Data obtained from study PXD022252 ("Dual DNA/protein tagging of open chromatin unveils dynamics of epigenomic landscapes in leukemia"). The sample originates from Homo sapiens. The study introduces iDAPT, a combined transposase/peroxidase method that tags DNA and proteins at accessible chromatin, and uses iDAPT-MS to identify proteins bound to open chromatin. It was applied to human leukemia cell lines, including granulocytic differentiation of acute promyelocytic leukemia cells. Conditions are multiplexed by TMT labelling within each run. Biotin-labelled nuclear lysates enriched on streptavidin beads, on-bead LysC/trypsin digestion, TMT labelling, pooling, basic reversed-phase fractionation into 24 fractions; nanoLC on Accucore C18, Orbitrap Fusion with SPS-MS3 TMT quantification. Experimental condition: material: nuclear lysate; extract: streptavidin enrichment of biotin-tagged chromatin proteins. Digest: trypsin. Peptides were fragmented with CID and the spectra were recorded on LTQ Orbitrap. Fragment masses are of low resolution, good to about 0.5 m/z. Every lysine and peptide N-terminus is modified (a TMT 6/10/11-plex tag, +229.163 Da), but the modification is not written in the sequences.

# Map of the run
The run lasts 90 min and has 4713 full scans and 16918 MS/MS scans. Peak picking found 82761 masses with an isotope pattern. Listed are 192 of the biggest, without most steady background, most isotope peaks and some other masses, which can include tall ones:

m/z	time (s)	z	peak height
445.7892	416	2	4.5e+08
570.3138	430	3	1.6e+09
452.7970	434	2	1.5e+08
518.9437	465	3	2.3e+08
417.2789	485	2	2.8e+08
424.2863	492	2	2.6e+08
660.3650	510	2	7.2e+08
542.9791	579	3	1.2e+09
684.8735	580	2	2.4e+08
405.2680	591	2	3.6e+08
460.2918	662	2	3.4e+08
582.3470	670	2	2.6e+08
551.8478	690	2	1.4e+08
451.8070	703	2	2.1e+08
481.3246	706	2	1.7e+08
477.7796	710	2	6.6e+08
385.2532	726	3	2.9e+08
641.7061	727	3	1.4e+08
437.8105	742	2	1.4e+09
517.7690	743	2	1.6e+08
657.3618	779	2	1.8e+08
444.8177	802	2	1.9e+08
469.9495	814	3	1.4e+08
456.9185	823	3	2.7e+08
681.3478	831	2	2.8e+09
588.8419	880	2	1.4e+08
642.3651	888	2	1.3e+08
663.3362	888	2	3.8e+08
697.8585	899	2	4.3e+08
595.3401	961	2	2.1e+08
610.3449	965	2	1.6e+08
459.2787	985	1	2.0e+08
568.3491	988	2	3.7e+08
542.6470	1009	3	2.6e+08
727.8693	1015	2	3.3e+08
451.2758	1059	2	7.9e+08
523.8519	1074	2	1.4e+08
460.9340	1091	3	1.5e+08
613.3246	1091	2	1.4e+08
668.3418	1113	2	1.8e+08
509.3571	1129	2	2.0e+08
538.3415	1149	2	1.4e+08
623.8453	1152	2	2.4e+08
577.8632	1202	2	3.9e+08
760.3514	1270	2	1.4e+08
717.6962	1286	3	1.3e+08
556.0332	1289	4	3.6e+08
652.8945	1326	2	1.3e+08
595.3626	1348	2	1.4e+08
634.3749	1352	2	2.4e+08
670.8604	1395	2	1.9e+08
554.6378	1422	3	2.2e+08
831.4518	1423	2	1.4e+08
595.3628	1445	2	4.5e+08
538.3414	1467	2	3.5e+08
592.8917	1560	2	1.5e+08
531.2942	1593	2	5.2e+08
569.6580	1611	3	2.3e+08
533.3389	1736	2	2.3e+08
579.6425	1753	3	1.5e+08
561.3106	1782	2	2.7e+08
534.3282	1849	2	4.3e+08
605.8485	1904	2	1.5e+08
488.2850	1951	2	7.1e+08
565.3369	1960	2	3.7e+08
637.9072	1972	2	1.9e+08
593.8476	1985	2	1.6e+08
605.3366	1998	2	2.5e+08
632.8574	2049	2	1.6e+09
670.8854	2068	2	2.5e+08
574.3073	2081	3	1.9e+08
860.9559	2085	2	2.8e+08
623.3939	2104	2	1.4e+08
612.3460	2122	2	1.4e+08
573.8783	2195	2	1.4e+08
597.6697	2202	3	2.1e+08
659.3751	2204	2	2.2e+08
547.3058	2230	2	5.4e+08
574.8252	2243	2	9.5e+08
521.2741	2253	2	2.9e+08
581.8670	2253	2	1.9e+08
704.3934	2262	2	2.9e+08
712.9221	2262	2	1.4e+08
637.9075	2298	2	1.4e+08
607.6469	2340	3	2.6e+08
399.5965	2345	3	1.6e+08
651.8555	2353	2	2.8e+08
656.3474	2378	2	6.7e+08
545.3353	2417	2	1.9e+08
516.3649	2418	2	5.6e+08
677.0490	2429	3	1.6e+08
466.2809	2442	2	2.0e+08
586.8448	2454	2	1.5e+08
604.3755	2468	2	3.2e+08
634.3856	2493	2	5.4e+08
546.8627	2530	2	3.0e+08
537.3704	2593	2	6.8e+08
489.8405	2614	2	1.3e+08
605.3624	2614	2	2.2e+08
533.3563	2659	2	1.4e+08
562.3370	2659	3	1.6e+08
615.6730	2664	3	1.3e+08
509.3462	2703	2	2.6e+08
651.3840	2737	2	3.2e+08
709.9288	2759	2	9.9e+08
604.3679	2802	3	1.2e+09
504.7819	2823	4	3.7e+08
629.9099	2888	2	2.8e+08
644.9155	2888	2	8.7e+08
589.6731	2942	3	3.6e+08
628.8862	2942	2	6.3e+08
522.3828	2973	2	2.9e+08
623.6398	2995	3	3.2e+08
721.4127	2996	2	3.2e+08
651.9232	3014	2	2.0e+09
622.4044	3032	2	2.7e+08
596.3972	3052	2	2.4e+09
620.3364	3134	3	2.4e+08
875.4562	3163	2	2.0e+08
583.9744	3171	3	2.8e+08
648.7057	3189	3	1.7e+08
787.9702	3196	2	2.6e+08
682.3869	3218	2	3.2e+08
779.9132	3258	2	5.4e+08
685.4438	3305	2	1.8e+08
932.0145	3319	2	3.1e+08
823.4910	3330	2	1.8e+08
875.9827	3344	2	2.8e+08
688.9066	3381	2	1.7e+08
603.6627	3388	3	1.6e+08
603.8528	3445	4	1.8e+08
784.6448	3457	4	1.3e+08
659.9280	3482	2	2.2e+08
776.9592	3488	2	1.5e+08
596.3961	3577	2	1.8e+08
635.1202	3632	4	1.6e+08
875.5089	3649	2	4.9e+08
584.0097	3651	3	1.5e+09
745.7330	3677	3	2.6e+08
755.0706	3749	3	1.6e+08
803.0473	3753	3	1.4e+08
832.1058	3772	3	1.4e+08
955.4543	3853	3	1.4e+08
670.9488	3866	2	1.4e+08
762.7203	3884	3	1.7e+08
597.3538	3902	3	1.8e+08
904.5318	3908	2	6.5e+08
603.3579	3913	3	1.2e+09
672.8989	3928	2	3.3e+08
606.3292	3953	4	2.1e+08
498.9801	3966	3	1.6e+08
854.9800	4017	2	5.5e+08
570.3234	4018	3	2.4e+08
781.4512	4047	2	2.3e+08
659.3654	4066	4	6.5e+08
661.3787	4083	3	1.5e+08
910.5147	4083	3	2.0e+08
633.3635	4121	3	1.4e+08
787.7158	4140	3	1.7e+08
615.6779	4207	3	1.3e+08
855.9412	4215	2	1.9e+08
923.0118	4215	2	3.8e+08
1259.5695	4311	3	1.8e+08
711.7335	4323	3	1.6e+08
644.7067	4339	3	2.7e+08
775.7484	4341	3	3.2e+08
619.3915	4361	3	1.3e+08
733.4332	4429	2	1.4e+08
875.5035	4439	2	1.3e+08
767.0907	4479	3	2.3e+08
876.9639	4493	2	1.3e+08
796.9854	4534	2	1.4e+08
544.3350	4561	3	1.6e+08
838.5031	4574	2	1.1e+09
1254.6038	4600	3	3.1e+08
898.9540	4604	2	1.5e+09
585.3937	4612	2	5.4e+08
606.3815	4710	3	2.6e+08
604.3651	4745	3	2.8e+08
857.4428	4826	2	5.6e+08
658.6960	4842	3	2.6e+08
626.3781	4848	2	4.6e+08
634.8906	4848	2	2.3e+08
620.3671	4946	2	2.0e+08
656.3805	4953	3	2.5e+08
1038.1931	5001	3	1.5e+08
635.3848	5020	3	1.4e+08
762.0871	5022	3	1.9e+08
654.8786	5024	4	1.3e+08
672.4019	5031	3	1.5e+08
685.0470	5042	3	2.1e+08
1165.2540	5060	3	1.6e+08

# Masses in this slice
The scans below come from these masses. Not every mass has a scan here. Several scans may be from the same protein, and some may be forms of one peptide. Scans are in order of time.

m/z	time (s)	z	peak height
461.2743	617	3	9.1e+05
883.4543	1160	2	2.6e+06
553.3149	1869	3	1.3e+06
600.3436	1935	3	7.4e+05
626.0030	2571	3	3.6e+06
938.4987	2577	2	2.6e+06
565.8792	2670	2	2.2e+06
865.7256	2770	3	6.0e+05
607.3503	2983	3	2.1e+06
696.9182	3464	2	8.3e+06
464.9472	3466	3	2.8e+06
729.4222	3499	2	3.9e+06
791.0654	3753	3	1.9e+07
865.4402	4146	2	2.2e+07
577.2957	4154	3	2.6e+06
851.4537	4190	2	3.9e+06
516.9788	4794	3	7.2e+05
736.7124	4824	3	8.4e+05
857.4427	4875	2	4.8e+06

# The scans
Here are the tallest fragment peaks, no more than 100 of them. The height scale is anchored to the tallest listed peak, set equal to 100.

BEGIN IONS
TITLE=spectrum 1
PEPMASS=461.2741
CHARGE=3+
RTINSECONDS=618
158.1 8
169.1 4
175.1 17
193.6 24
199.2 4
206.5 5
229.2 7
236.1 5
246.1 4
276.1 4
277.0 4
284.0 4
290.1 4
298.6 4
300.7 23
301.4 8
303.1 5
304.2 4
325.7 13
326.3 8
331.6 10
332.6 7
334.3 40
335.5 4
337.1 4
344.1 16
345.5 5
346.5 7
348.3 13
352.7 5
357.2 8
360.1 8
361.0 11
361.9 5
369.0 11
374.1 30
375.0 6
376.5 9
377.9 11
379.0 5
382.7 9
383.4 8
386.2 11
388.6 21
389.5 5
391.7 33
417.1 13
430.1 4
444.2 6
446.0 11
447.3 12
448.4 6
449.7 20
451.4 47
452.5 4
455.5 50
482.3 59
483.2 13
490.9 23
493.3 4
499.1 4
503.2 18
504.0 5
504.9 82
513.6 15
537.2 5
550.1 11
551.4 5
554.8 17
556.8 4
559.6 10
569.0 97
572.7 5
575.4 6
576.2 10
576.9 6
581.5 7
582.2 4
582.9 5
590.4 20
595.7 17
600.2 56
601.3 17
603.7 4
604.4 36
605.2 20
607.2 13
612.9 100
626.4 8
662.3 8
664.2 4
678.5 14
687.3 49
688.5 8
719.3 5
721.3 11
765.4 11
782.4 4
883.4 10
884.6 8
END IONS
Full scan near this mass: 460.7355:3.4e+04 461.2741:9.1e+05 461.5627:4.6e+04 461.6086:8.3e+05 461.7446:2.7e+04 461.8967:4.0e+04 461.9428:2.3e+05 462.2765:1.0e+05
Possible sequences:
* RIPVSPEQAR, probability 99%
From: Actin-related protein 8 (ACTR8, Q9H981)
Fragment assignments: 158.1 is y1-NH3 | 175.1 is y1 | 193.6 is b1^2+ | 246.1 is y2 | 300.7 is y5^2+ | 344.1 is y6^2+ | 348.3 is b4^2+ | 357.2 is y3-NH3 | 374.1 is y3 | 375.0 is y3 isotope | 382.7 is b5-H2O^2+ | 386.2 is b1 | 391.7 is b5^2+ | 455.5 is precursor-H2O^3+ | 482.3 is b2-NH3 | 483.2 is b2-NH3 isotope | 503.2 is y4 | 504.0 is y4 isotope | 504.9 is b7^2+ | 569.0 is b8^2+ | 600.2 is y5 | 601.3 is y5 isotope | 604.4 is b9^2+ | 687.3 is y6 | 688.5 is y6 isotope | 782.4 is b5 | 883.4 is y8 | 884.6 is y8 isotope

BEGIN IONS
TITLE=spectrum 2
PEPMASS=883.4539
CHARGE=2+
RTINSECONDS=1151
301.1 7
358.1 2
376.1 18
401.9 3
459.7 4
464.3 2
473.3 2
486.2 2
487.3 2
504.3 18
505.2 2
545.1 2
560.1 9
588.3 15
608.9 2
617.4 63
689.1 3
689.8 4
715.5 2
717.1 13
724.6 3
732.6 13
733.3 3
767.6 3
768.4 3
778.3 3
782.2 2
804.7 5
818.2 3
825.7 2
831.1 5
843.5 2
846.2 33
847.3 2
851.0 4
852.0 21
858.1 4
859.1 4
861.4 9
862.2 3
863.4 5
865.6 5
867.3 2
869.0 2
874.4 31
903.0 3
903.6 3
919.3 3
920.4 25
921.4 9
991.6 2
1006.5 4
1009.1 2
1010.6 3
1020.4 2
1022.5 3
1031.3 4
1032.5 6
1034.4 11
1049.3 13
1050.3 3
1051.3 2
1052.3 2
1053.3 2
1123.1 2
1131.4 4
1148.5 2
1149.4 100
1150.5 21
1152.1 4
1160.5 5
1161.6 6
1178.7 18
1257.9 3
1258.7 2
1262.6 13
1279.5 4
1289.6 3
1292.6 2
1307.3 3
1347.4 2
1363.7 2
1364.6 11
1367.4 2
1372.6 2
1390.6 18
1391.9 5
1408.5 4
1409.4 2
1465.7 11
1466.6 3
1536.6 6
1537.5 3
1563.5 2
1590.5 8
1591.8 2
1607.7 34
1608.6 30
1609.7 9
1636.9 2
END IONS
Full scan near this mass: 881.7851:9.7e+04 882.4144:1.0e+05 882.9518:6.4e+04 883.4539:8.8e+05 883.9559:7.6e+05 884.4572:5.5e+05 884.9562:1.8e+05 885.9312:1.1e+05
Possible sequences:
* ATGEEEGMDIQK, probability 99%
From: Protein LTV1 homolog (LTV1, Q96GA3)
Fragment assignments: 301.1 is b1 | 376.1 is y1 | 504.3 is y2 | 505.2 is y2 isotope | 560.1 is a4 | 588.3 is b4 | 617.4 is y3 | 715.5 is y4-NH3 | 717.1 is b5 | 732.6 is y4 | 846.2 is b6 | 847.3 is b6 isotope | 863.4 is y5 | 874.4 is precursor-H2O^2+ | 920.4 is y6 | 921.4 is y6 isotope | 1032.5 is y7-NH3 | 1034.4 is b8 | 1049.3 is y7 | 1050.3 is y7 isotope | 1131.4 is b9-H2O | 1149.4 is b9 | 1150.5 is b9 isotope | 1160.5 is y8-H2O | 1178.7 is y8 | 1262.6 is b10 | 1289.6 is y9-H2O | 1364.6 is y10 | 1372.6 is b11-H2O | 1390.6 is b11 | 1465.7 is y11 | 1466.6 is y11 isotope

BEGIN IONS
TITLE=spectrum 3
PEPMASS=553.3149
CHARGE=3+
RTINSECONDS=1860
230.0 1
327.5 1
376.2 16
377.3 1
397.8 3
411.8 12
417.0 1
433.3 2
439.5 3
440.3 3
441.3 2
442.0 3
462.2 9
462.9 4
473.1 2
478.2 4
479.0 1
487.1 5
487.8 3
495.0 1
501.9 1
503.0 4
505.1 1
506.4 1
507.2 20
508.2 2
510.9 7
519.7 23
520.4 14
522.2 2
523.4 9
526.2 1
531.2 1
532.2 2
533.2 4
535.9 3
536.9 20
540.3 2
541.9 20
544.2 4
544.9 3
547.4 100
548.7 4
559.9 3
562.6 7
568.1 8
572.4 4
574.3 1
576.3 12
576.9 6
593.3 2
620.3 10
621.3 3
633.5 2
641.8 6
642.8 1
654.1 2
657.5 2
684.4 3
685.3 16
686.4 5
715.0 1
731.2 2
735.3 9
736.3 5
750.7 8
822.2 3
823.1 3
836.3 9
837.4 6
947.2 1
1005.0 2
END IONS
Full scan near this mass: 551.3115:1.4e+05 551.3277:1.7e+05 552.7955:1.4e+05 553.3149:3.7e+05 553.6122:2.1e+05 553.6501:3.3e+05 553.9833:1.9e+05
Possible sequences:
* NEVLHTDIMK, probability 99%
From: BRD4-interacting chromatin-remodeling complex-associated protein-like (BICRAL, Q6AI39)
Fragment assignments: 376.2 is y1 | 377.3 is y1 isotope | 411.8 is b5^2+ | 462.2 is b6^2+ | 487.1 is y6^2+ | 507.2 is y2 | 508.2 is y2 isotope | 519.7 is b7^2+ | 547.4 is precursor-H2O^3+ | 572.4 is b3 | 576.3 is b8^2+ | 620.3 is y3 | 621.3 is y3 isotope | 641.8 is b9^2+ | 685.3 is b4 | 686.4 is b4 isotope | 735.3 is y4 | 736.3 is y4 isotope | 836.3 is y5 | 837.4 is y5 isotope

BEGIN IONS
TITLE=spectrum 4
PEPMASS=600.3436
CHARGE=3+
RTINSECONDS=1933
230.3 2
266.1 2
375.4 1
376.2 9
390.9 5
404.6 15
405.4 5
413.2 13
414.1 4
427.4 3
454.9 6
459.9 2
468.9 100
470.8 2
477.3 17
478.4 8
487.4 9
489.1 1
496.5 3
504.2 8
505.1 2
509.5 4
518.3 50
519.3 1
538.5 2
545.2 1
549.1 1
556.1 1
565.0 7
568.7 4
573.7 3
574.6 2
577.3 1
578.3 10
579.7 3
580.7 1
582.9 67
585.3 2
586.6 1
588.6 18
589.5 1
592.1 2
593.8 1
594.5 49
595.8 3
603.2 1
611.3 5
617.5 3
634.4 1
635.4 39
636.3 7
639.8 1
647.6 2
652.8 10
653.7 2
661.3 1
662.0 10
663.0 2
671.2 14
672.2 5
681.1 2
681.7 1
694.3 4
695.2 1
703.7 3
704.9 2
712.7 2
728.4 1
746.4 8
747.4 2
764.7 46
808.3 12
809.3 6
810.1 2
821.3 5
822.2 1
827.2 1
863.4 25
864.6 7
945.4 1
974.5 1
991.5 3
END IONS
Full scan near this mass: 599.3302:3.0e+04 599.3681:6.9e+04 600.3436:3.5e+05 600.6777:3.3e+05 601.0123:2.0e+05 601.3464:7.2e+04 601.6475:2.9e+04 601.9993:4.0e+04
Possible sequences:
* LAWAHQVEGTTK, probability 99%
From: TBCC domain-containing protein 1 (TBCCD1, Q9NVR7)
Fragment assignments: 376.2 is y1 | 404.6 is b5^2+ | 468.9 is b6^2+ | 477.3 is y2 | 487.4 is y7-H2O^2+ | 518.3 is b7^2+ | 565.0 is y8^2+ | 578.3 is y3 | 582.9 is b8^2+ | 594.5 is precursor-H2O^3+ | 611.3 is b9^2+ | 635.4 is y4 | 636.3 is y4 isotope | 652.8 is b10-H2O^2+ | 662.0 is b10^2+ | 671.2 is b4 | 672.2 is b4 isotope | 746.4 is y5-H2O | 808.3 is b5 | 809.3 is b5 isotope | 863.4 is y6 | 991.5 is y7

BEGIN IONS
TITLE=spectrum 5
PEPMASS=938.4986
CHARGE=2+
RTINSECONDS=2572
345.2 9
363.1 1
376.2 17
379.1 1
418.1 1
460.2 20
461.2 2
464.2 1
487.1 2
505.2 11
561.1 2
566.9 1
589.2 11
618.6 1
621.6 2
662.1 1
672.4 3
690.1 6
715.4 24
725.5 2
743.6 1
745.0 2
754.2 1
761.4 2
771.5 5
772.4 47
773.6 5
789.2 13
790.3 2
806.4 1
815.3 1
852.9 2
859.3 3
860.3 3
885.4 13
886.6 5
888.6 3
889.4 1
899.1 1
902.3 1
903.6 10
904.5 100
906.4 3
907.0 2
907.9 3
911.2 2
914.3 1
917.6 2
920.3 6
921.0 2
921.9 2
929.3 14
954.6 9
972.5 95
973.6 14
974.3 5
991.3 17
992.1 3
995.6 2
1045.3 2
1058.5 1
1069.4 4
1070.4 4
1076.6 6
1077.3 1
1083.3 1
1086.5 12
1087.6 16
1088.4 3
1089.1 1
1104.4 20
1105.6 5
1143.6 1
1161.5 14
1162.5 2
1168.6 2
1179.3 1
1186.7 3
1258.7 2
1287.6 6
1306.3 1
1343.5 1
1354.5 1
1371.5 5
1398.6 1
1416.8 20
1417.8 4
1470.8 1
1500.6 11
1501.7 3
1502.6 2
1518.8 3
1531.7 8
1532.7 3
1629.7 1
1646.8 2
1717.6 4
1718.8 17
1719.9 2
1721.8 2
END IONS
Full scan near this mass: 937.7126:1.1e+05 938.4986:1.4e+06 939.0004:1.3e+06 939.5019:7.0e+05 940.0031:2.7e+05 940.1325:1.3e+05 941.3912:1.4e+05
Possible sequences:
* DDETVDSLGPLEK, probability 99%
From: Cell division cycle protein 23 homolog (CDC23, Q9UJX2)
Fragment assignments: 345.2 is b1 | 376.2 is y1 | 460.2 is b2 | 461.2 is b2 isotope | 505.2 is y2 | 561.1 is a3 | 589.2 is b3 | 690.1 is b4 | 715.4 is y4 | 772.4 is y5 | 773.6 is y5 isotope | 789.2 is b5 | 790.3 is b5 isotope | 885.4 is y6 | 904.5 is b6 | 929.3 is precursor-H2O^2+ | 972.5 is y7 | 973.6 is y7 isotope | 974.3 is b7-NH3 | 991.3 is b7 | 1086.5 is b8-H2O | 1087.6 is y8 | 1104.4 is b8 | 1105.6 is b8 isotope | 1161.5 is b9 | 1162.5 is b9 isotope | 1186.7 is y9 | 1287.6 is y10 | 1371.5 is b11 | 1416.8 is y11 | 1417.8 is y11 isotope | 1500.6 is b12 | 1501.7 is b12 isotope | 1531.7 is y12 | 1532.7 is y12 isotope

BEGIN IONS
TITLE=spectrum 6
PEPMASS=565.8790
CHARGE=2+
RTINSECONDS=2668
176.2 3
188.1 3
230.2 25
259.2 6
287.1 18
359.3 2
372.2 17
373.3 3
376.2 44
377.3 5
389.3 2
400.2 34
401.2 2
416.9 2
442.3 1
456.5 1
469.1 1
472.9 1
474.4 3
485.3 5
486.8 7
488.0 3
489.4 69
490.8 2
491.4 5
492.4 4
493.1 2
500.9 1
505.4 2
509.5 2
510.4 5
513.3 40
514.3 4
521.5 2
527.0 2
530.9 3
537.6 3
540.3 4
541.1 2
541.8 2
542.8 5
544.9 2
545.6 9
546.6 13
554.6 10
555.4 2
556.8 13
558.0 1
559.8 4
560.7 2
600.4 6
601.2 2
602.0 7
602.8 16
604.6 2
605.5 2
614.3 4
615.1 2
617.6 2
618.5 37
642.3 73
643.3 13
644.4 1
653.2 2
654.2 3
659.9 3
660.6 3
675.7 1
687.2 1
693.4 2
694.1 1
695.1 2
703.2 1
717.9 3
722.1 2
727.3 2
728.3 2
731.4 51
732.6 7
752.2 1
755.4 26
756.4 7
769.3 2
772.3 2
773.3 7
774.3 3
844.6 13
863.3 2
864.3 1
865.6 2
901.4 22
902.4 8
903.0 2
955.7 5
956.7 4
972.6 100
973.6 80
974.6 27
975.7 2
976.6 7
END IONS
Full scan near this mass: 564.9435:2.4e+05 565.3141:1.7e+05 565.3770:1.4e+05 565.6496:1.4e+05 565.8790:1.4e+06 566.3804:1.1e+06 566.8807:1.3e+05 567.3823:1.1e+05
Possible sequences: no reliable match

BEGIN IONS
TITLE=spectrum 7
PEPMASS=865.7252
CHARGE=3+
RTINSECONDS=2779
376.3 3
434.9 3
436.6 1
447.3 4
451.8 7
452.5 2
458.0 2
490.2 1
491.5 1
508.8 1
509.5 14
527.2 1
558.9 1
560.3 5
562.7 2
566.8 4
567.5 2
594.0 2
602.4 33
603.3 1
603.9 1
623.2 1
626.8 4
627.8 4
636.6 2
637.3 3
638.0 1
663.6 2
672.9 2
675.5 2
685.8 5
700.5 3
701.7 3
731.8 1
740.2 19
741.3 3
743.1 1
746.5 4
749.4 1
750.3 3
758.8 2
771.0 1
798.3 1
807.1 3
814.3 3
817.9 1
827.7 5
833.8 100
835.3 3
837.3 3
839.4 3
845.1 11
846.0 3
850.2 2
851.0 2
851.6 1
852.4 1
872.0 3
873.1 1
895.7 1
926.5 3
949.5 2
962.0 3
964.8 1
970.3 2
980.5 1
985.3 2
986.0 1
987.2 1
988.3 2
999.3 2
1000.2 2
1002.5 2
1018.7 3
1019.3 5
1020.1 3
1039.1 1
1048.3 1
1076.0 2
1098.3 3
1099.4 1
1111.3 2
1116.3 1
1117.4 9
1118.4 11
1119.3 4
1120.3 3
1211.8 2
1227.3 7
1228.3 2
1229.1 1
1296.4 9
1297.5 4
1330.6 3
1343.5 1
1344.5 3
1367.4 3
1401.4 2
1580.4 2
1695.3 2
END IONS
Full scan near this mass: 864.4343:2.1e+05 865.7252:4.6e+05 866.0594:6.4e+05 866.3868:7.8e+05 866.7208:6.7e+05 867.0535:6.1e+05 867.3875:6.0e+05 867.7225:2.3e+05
Possible sequences:
* MFDYTDDPEGPVMPGSHSVER, probability 85%
* another sequence or form, probability 15%
From: Nuclear cap-binding protein subunit 1 (NCBP1, Q09161)
Fragment assignments: 434.9 is y8^2+ | 626.8 is y12^2+ | 740.2 is y14^2+ or b11-H2O^2+ | 1098.3 is y10 | 1099.4 is y10 isotope | 1117.4 is b7 | 1118.4 is y20^2+

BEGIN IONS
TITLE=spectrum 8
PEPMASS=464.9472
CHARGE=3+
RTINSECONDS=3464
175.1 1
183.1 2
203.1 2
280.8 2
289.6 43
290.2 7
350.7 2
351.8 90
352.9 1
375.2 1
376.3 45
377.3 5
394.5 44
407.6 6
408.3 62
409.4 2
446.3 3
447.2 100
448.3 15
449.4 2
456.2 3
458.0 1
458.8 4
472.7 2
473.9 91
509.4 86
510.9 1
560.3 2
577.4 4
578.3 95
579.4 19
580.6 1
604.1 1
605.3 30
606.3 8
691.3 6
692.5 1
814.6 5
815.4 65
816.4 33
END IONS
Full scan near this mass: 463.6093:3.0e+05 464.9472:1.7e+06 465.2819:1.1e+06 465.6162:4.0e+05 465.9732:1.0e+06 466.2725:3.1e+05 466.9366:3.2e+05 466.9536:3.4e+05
Possible sequences:
* EVFPIMAK, probability 99%
From: Mannose-1-phosphate guanylyltransferase catalytic subunit beta (GMPPB, Q9Y5P6)
Fragment assignments: 289.6 is y3^2+ | 351.8 is b4^2+ | 376.3 is y1 | 377.3 is y1 isotope | 394.5 is y5^2+ | 408.3 is b5^2+ | 447.2 is y2 | 448.3 is y2 isotope | 473.9 is b6^2+ | 509.4 is b7^2+ | 577.4 is a3 | 578.3 is y3 | 579.4 is y3 isotope | 605.3 is b3 | 606.3 is b3 isotope | 691.3 is y4 | 692.5 is y4 isotope | 815.4 is b5 | 816.4 is b5 isotope

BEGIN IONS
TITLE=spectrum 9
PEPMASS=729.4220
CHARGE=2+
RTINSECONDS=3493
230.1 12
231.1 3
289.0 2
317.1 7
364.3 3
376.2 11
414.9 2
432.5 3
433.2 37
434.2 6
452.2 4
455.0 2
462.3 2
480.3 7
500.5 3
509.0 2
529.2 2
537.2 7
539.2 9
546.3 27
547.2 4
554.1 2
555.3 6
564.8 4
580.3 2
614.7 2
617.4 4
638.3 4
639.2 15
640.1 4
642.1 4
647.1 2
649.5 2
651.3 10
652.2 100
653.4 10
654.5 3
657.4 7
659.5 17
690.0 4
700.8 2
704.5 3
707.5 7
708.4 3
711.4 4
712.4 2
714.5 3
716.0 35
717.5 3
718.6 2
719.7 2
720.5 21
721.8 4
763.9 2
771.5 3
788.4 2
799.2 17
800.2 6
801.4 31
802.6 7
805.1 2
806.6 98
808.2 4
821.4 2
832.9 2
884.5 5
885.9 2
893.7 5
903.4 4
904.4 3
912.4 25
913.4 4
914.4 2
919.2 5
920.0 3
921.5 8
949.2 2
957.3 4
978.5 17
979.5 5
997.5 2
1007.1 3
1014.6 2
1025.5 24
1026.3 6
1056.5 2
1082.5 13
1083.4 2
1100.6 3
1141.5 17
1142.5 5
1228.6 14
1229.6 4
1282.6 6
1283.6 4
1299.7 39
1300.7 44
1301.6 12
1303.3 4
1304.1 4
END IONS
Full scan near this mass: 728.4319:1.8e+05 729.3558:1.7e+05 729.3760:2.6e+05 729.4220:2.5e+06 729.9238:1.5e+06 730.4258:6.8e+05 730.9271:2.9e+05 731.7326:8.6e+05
Possible sequences:
* SYGDFLLGK, probability 99%
From: 28S rRNA (cytosine(4447)-C(5))-methyltransferase (NOP2, P46087)
Fragment assignments: 317.1 is b1 | 376.2 is y1 | 433.2 is y2 | 434.2 is y2 isotope | 452.2 is a2 | 462.3 is b2-H2O | 480.3 is b2 | 537.2 is b3 | 546.3 is y3 | 547.2 is y3 isotope | 652.2 is b4 | 653.4 is b4 isotope | 659.5 is y4 | 720.5 is precursor-H2O^2+ | 788.4 is y5-H2O | 799.2 is b5 | 800.2 is b5 isotope | 806.6 is y5 | 903.4 is y6-H2O | 912.4 is b6 | 913.4 is b6 isotope | 921.5 is y6 | 978.5 is y7 | 979.5 is y7 isotope | 1025.5 is b7 | 1026.3 is b7 isotope | 1082.5 is b8 | 1083.4 is b8 isotope | 1141.5 is y8 | 1142.5 is y8 isotope

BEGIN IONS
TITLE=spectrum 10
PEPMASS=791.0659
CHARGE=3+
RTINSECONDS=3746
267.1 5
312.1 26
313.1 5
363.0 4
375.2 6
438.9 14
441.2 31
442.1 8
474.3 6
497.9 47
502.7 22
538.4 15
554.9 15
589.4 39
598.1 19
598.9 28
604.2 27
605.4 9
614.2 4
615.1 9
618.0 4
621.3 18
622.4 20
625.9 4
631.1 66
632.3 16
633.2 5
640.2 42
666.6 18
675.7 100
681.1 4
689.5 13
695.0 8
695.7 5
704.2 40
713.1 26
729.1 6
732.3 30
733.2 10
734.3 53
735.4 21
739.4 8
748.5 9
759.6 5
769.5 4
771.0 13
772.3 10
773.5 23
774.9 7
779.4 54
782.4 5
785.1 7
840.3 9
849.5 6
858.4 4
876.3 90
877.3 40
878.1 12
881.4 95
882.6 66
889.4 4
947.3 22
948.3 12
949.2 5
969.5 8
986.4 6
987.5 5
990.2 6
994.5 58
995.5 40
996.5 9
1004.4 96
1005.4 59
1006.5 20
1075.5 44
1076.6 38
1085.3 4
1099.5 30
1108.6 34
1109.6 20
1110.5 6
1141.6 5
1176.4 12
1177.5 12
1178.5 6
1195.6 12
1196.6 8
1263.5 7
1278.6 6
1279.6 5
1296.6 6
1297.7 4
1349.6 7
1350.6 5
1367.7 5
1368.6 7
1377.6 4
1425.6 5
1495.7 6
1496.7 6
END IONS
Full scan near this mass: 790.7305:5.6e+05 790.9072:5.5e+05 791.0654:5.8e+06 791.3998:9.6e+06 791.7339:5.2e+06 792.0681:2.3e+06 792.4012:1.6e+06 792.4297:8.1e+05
Possible sequences:
* YVELFLNSTAGASGGAYEHR, probability 99%
From: Heterogeneous nuclear ribonucleoprotein H (HNRNPH1, P31943)
Fragment assignments: 312.1 is y2 | 438.9 is y8^2+ | 441.2 is y3 | 442.1 is y3 isotope | 497.9 is b6^2+ or y15^3+ | 502.7 is y10^2+ | 538.4 is y11^2+ | 554.9 is b7^2+ | 604.2 is y4 | 605.4 is y4 isotope | 621.3 is b3 | 689.5 is y14^2+ | 713.1 is b11^2+ | 732.3 is y6 | 733.2 is y6 isotope | 734.3 is b4 | 735.4 is b4 isotope | 739.4 is b12-H2O^2+ | 748.5 is b12^2+ | 772.3 is y7-NH3 | 858.4 is y8-H2O | 876.3 is y8 | 877.3 is y8 isotope | 881.4 is b5 | 947.3 is y9 | 948.3 is y9 isotope | 986.4 is y10-H2O | 987.5 is y10-H2O isotope | 994.5 is b6 | 995.5 is b6 isotope | 1004.4 is y10 | 1005.4 is y10 isotope | 1075.5 is y11 | 1076.6 is y11 isotope | 1099.5 is b19^2+ | 1108.6 is b7 | 1109.6 is b7 isotope | 1176.4 is y12 | 1195.6 is b8 | 1196.6 is b8 isotope | 1263.5 is y13 | 1278.6 is b9-H2O | 1296.6 is b9 | 1297.7 is b9 isotope | 1367.7 is b10 | 1377.6 is y14 | 1495.7 is b12 | 1496.7 is b12 isotope

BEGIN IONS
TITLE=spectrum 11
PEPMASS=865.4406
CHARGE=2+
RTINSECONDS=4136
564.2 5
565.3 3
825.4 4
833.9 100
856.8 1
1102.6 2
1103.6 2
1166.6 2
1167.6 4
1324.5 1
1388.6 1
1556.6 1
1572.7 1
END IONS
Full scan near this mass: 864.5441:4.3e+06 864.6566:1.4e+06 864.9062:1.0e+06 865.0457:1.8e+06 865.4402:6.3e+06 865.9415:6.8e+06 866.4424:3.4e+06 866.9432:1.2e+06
Possible sequences:
* IM(ox)NSFVNDIFER, probability 60%
* another sequence or form, probability 40%
From: Histone H2B type 3-B (H2BC26, Q8N257) (or a close relative), if the peptide is right
Fragment assignments: 564.2 is y4 | 1166.6 is b8

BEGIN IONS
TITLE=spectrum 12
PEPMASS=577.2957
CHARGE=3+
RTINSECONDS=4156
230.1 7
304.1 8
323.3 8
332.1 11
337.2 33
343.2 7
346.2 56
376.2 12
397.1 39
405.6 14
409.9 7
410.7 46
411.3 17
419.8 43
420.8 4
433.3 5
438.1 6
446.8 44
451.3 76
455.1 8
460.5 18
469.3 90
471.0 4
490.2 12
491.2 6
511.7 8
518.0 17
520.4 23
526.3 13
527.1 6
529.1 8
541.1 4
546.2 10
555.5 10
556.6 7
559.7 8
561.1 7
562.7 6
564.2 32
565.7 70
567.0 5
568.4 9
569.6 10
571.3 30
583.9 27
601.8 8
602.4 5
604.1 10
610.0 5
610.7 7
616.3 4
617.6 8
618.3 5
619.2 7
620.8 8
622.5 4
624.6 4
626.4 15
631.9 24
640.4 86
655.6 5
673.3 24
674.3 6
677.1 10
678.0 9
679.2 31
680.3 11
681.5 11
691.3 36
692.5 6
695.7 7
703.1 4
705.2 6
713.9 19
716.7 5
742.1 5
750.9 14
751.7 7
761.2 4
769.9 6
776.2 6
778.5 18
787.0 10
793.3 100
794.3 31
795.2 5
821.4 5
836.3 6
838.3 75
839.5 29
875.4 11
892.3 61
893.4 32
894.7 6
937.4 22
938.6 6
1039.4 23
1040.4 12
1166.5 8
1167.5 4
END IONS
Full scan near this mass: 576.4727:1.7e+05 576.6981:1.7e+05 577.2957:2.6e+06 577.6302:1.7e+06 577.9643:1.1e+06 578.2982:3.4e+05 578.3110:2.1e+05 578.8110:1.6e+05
Possible sequences:
* IM(ox)NSFVNDIFER, probability 99%
From: Histone H2B type 3-B (H2BC26, Q8N257) (or a close relative)
Fragment assignments: 304.1 is y2 | 343.2 is b1 | 397.1 is y6^2+ | 446.8 is y7^2+ | 451.3 is y3 | 469.3 is b6^2+ | 490.2 is b2 | 520.4 is y8^2+ | 526.3 is b7^2+ | 546.2 is y4-H2O | 564.2 is y4 | 571.3 is precursor-H2O^3+ | 583.9 is b8^2+ | 604.1 is b3 | 620.8 is y10^2+ | 640.4 is b9^2+ | 673.3 is b4-H2O | 679.2 is y5 | 680.3 is y5 isotope | 691.3 is b4 | 713.9 is b10^2+ | 778.5 is b11^2+ | 793.3 is y6 | 794.3 is y6 isotope | 838.3 is b5 | 839.5 is b5 isotope | 892.3 is y7 | 893.4 is y7 isotope | 937.4 is b6 | 938.6 is b6 isotope | 1039.4 is y8 | 1040.4 is y8 isotope | 1166.5 is b8 | 1167.5 is b8 isotope

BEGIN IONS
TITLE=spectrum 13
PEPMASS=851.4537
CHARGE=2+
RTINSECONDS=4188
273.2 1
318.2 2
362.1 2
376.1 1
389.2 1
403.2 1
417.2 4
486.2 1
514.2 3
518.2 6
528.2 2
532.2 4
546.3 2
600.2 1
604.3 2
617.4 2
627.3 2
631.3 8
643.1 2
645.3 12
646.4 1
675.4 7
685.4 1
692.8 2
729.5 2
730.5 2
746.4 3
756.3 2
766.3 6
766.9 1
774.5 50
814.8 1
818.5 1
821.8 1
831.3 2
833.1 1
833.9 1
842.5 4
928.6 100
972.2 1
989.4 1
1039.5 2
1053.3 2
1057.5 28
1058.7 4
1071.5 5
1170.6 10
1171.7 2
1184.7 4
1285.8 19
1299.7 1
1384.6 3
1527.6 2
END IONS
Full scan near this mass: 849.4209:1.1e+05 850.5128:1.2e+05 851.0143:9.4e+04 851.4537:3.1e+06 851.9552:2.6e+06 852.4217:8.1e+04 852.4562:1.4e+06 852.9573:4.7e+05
Possible sequences: none found

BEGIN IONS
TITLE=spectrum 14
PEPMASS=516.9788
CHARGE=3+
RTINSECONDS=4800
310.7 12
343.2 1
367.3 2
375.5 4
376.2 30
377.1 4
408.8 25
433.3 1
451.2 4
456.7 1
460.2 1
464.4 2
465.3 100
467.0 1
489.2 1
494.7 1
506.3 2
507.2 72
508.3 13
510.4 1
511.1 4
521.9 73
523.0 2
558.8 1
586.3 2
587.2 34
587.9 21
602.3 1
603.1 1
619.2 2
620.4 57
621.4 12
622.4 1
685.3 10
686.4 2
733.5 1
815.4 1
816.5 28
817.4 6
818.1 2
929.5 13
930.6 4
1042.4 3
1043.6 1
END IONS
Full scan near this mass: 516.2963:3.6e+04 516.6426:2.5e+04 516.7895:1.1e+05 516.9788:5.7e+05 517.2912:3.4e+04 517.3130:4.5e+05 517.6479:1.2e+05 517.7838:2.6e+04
Possible sequences:
* ELVNMILMK, probability 99%
From: Actin-related protein 8 (ACTR8, Q9H981)
Fragment assignments: 310.7 is y3^2+ | 367.3 is y4^2+ | 376.2 is y1 | 377.1 is y1 isotope | 408.8 is b5^2+ | 465.3 is b6^2+ | 507.2 is y2 | 508.3 is y2 isotope | 511.1 is precursor-H2O^3+ | 521.9 is b7^2+ | 587.2 is b8^2+ | 620.4 is y3 | 621.4 is y3 isotope | 685.3 is b4 | 686.4 is b4 isotope | 816.5 is b5 | 817.4 is b5 isotope | 929.5 is b6 | 930.6 is b6 isotope | 1042.4 is b7 | 1043.6 is b7 isotope

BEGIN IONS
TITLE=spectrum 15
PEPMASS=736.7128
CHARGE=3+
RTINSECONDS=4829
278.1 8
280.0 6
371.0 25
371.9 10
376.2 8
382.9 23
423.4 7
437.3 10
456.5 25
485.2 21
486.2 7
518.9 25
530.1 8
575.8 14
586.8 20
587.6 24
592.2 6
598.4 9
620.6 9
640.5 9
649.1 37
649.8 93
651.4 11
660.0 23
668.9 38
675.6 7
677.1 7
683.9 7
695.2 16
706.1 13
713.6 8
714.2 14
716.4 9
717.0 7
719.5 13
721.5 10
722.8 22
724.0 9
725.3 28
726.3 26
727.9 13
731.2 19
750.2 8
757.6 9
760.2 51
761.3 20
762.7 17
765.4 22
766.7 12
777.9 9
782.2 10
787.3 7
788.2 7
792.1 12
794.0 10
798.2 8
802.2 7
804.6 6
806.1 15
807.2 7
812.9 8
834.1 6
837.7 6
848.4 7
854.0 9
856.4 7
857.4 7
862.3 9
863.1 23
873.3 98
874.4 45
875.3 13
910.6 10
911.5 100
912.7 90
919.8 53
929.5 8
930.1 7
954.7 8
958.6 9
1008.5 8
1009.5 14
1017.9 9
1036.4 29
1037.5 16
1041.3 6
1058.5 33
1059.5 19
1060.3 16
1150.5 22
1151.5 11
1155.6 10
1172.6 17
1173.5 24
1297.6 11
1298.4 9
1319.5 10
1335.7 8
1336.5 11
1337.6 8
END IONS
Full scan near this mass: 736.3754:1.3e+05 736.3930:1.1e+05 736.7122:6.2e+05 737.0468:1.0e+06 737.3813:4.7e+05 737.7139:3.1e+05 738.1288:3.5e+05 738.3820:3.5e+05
Possible sequences:
* ATENDIYNFFS(-h2o)PLNPVR, probability 85%
* another sequence or form, probability 15%
From: Heterogeneous nuclear ribonucleoprotein H (HNRNPH1, P31943) (or a close relative)
Fragment assignments: 456.5 is y8^2+ | 485.2 is y4 | 486.2 is y4 isotope | 575.8 is b8^2+ | 586.8 is y10^2+ | 598.4 is y5 | 649.1 is b9^2+ | 695.2 is y6 | 722.8 is b10^2+ | 725.3 is y12^2+ | 760.2 is b5 | 761.3 is b5 isotope | 782.2 is y13^2+ | 856.4 is b6-NH3 | 862.3 is b13^2+ | 873.3 is b6 | 874.4 is b6 isotope | 911.5 is y8 | 919.8 is b14^2+ | 1036.4 is b7 | 1037.5 is b7 isotope | 1058.5 is y9 | 1059.5 is y9 isotope | 1150.5 is b8 | 1151.5 is b8 isotope | 1172.6 is y10 | 1297.6 is b9 | 1298.4 is b9 isotope | 1335.7 is y11

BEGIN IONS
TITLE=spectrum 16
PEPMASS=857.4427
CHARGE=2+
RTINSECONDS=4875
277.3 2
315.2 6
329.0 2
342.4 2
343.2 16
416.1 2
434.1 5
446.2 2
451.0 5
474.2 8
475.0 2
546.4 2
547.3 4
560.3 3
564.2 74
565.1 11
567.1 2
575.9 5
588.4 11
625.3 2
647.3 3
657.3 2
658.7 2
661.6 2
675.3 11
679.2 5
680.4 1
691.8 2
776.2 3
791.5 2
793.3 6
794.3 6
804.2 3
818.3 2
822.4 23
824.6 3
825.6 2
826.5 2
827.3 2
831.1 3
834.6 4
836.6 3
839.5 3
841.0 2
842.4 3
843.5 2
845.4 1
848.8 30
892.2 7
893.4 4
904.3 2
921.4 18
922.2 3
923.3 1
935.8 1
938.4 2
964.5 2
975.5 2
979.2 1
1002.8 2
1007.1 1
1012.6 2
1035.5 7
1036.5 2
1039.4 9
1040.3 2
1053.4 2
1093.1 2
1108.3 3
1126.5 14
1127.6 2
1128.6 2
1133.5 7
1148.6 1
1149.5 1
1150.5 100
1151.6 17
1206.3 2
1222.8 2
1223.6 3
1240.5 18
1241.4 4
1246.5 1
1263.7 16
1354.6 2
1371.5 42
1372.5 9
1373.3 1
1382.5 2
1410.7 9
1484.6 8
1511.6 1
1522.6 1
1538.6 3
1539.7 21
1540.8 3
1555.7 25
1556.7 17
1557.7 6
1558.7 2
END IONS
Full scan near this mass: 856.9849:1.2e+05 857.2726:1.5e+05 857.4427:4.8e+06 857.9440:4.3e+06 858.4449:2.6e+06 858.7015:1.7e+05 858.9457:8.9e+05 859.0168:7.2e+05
Against scan 12, the neutral mass is about 15.99 Da lighter. Shared peaks include that scan's b1, y3, y4, y5, y6 and y8. Moved by the same mass: that scan's b2 to 474.2, b3 to 588.4, b4 to 675.3, b5 to 822.4, b6 to 921.4.
Possible sequences:
* IMNSFVNDIFER, probability 99%
From: Histone H2B type 3-B (H2BC26, Q8N257) (or a close relative)
Fragment assignments: 315.2 is a1 | 343.2 is b1 | 434.1 is y3-NH3 | 451.0 is y3 | 474.2 is b2 | 475.0 is b2 isotope | 547.3 is y4-NH3 | 560.3 is a3 | 564.2 is y4 | 565.1 is y4 isotope | 588.4 is b3 | 647.3 is a4 | 657.3 is b4-H2O | 675.3 is b4 | 679.2 is y5 | 776.2 is y6-NH3 | 793.3 is y6 | 822.4 is b5 | 848.8 is precursor-H2O^2+ | 904.3 is b6-NH3 | 921.4 is b6 | 1035.5 is b7 | 1036.5 is b7 isotope | 1039.4 is y8 | 1040.3 is y8 isotope | 1126.5 is y9 | 1127.6 is y9 isotope | 1133.5 is b8-NH3 | 1150.5 is b8 | 1151.6 is b8 isotope | 1240.5 is y10 | 1241.4 is y10 isotope | 1263.7 is b9 | 1354.6 is y11-NH3 | 1371.5 is y11 | 1372.5 is y11 isotope | 1410.7 is b10 | 1539.7 is b11 | 1540.8 is b11 isotope

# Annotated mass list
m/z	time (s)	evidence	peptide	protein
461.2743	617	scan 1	RIPVSPEQAR	ACTR8
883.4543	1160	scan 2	ATGEEEGMDIQK	LTV1
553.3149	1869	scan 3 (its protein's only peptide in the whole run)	NEVLHTDIMK	BICRAL (rests on one peptide)
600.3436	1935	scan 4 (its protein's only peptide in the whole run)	LAWAHQVEGTTK	TBCCD1 (rests on one peptide)
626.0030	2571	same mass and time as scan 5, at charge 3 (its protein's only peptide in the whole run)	DDETVDSLGPLEK	CDC23 (rests on one peptide)
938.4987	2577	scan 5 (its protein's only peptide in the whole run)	DDETVDSLGPLEK	CDC23 (rests on one peptide)
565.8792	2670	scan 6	no label	-
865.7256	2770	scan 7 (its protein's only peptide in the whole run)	MFDYTDDPEGPVMPGSHSVER	NCBP1 (rests on one peptide)
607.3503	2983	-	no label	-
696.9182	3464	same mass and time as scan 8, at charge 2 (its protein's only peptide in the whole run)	EVFPIMAK	GMPPB (rests on one peptide)
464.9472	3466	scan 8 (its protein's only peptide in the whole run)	EVFPIMAK	GMPPB (rests on one peptide)
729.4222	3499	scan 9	SYGDFLLGK	NOP2
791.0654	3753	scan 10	YVELFLNSTAGASGGAYEHR	HNRNPH1
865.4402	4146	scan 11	IM(ox)NSFVNDIFER (uncertain)	H2BC26 (or a close relative), if the peptide is right
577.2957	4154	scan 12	IM(ox)NSFVNDIFER	H2BC26 (or a close relative)
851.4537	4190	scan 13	no label	-
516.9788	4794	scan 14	ELVNMILMK	ACTR8
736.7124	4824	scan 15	ATENDIYNFFS(-h2o)PLNPVR	HNRNPH1 (or a close relative)
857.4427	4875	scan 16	IMNSFVNDIFER	H2BC26 (or a close relative)

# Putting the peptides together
- Scans 1 and 14: 2 peptides of Actin-related protein 8 (ACTR8, Q9H981). These scans cover residues 128-137 and 247-255 of its 624 residues.
- Scans 10 and 15: 2 peptides of Heterogeneous nuclear ribonucleoprotein H (HNRNPH1, P31943). These scans cover residues 300-316 and 356-375 of its 449 residues. 1 of the peptides could also come from a close relative.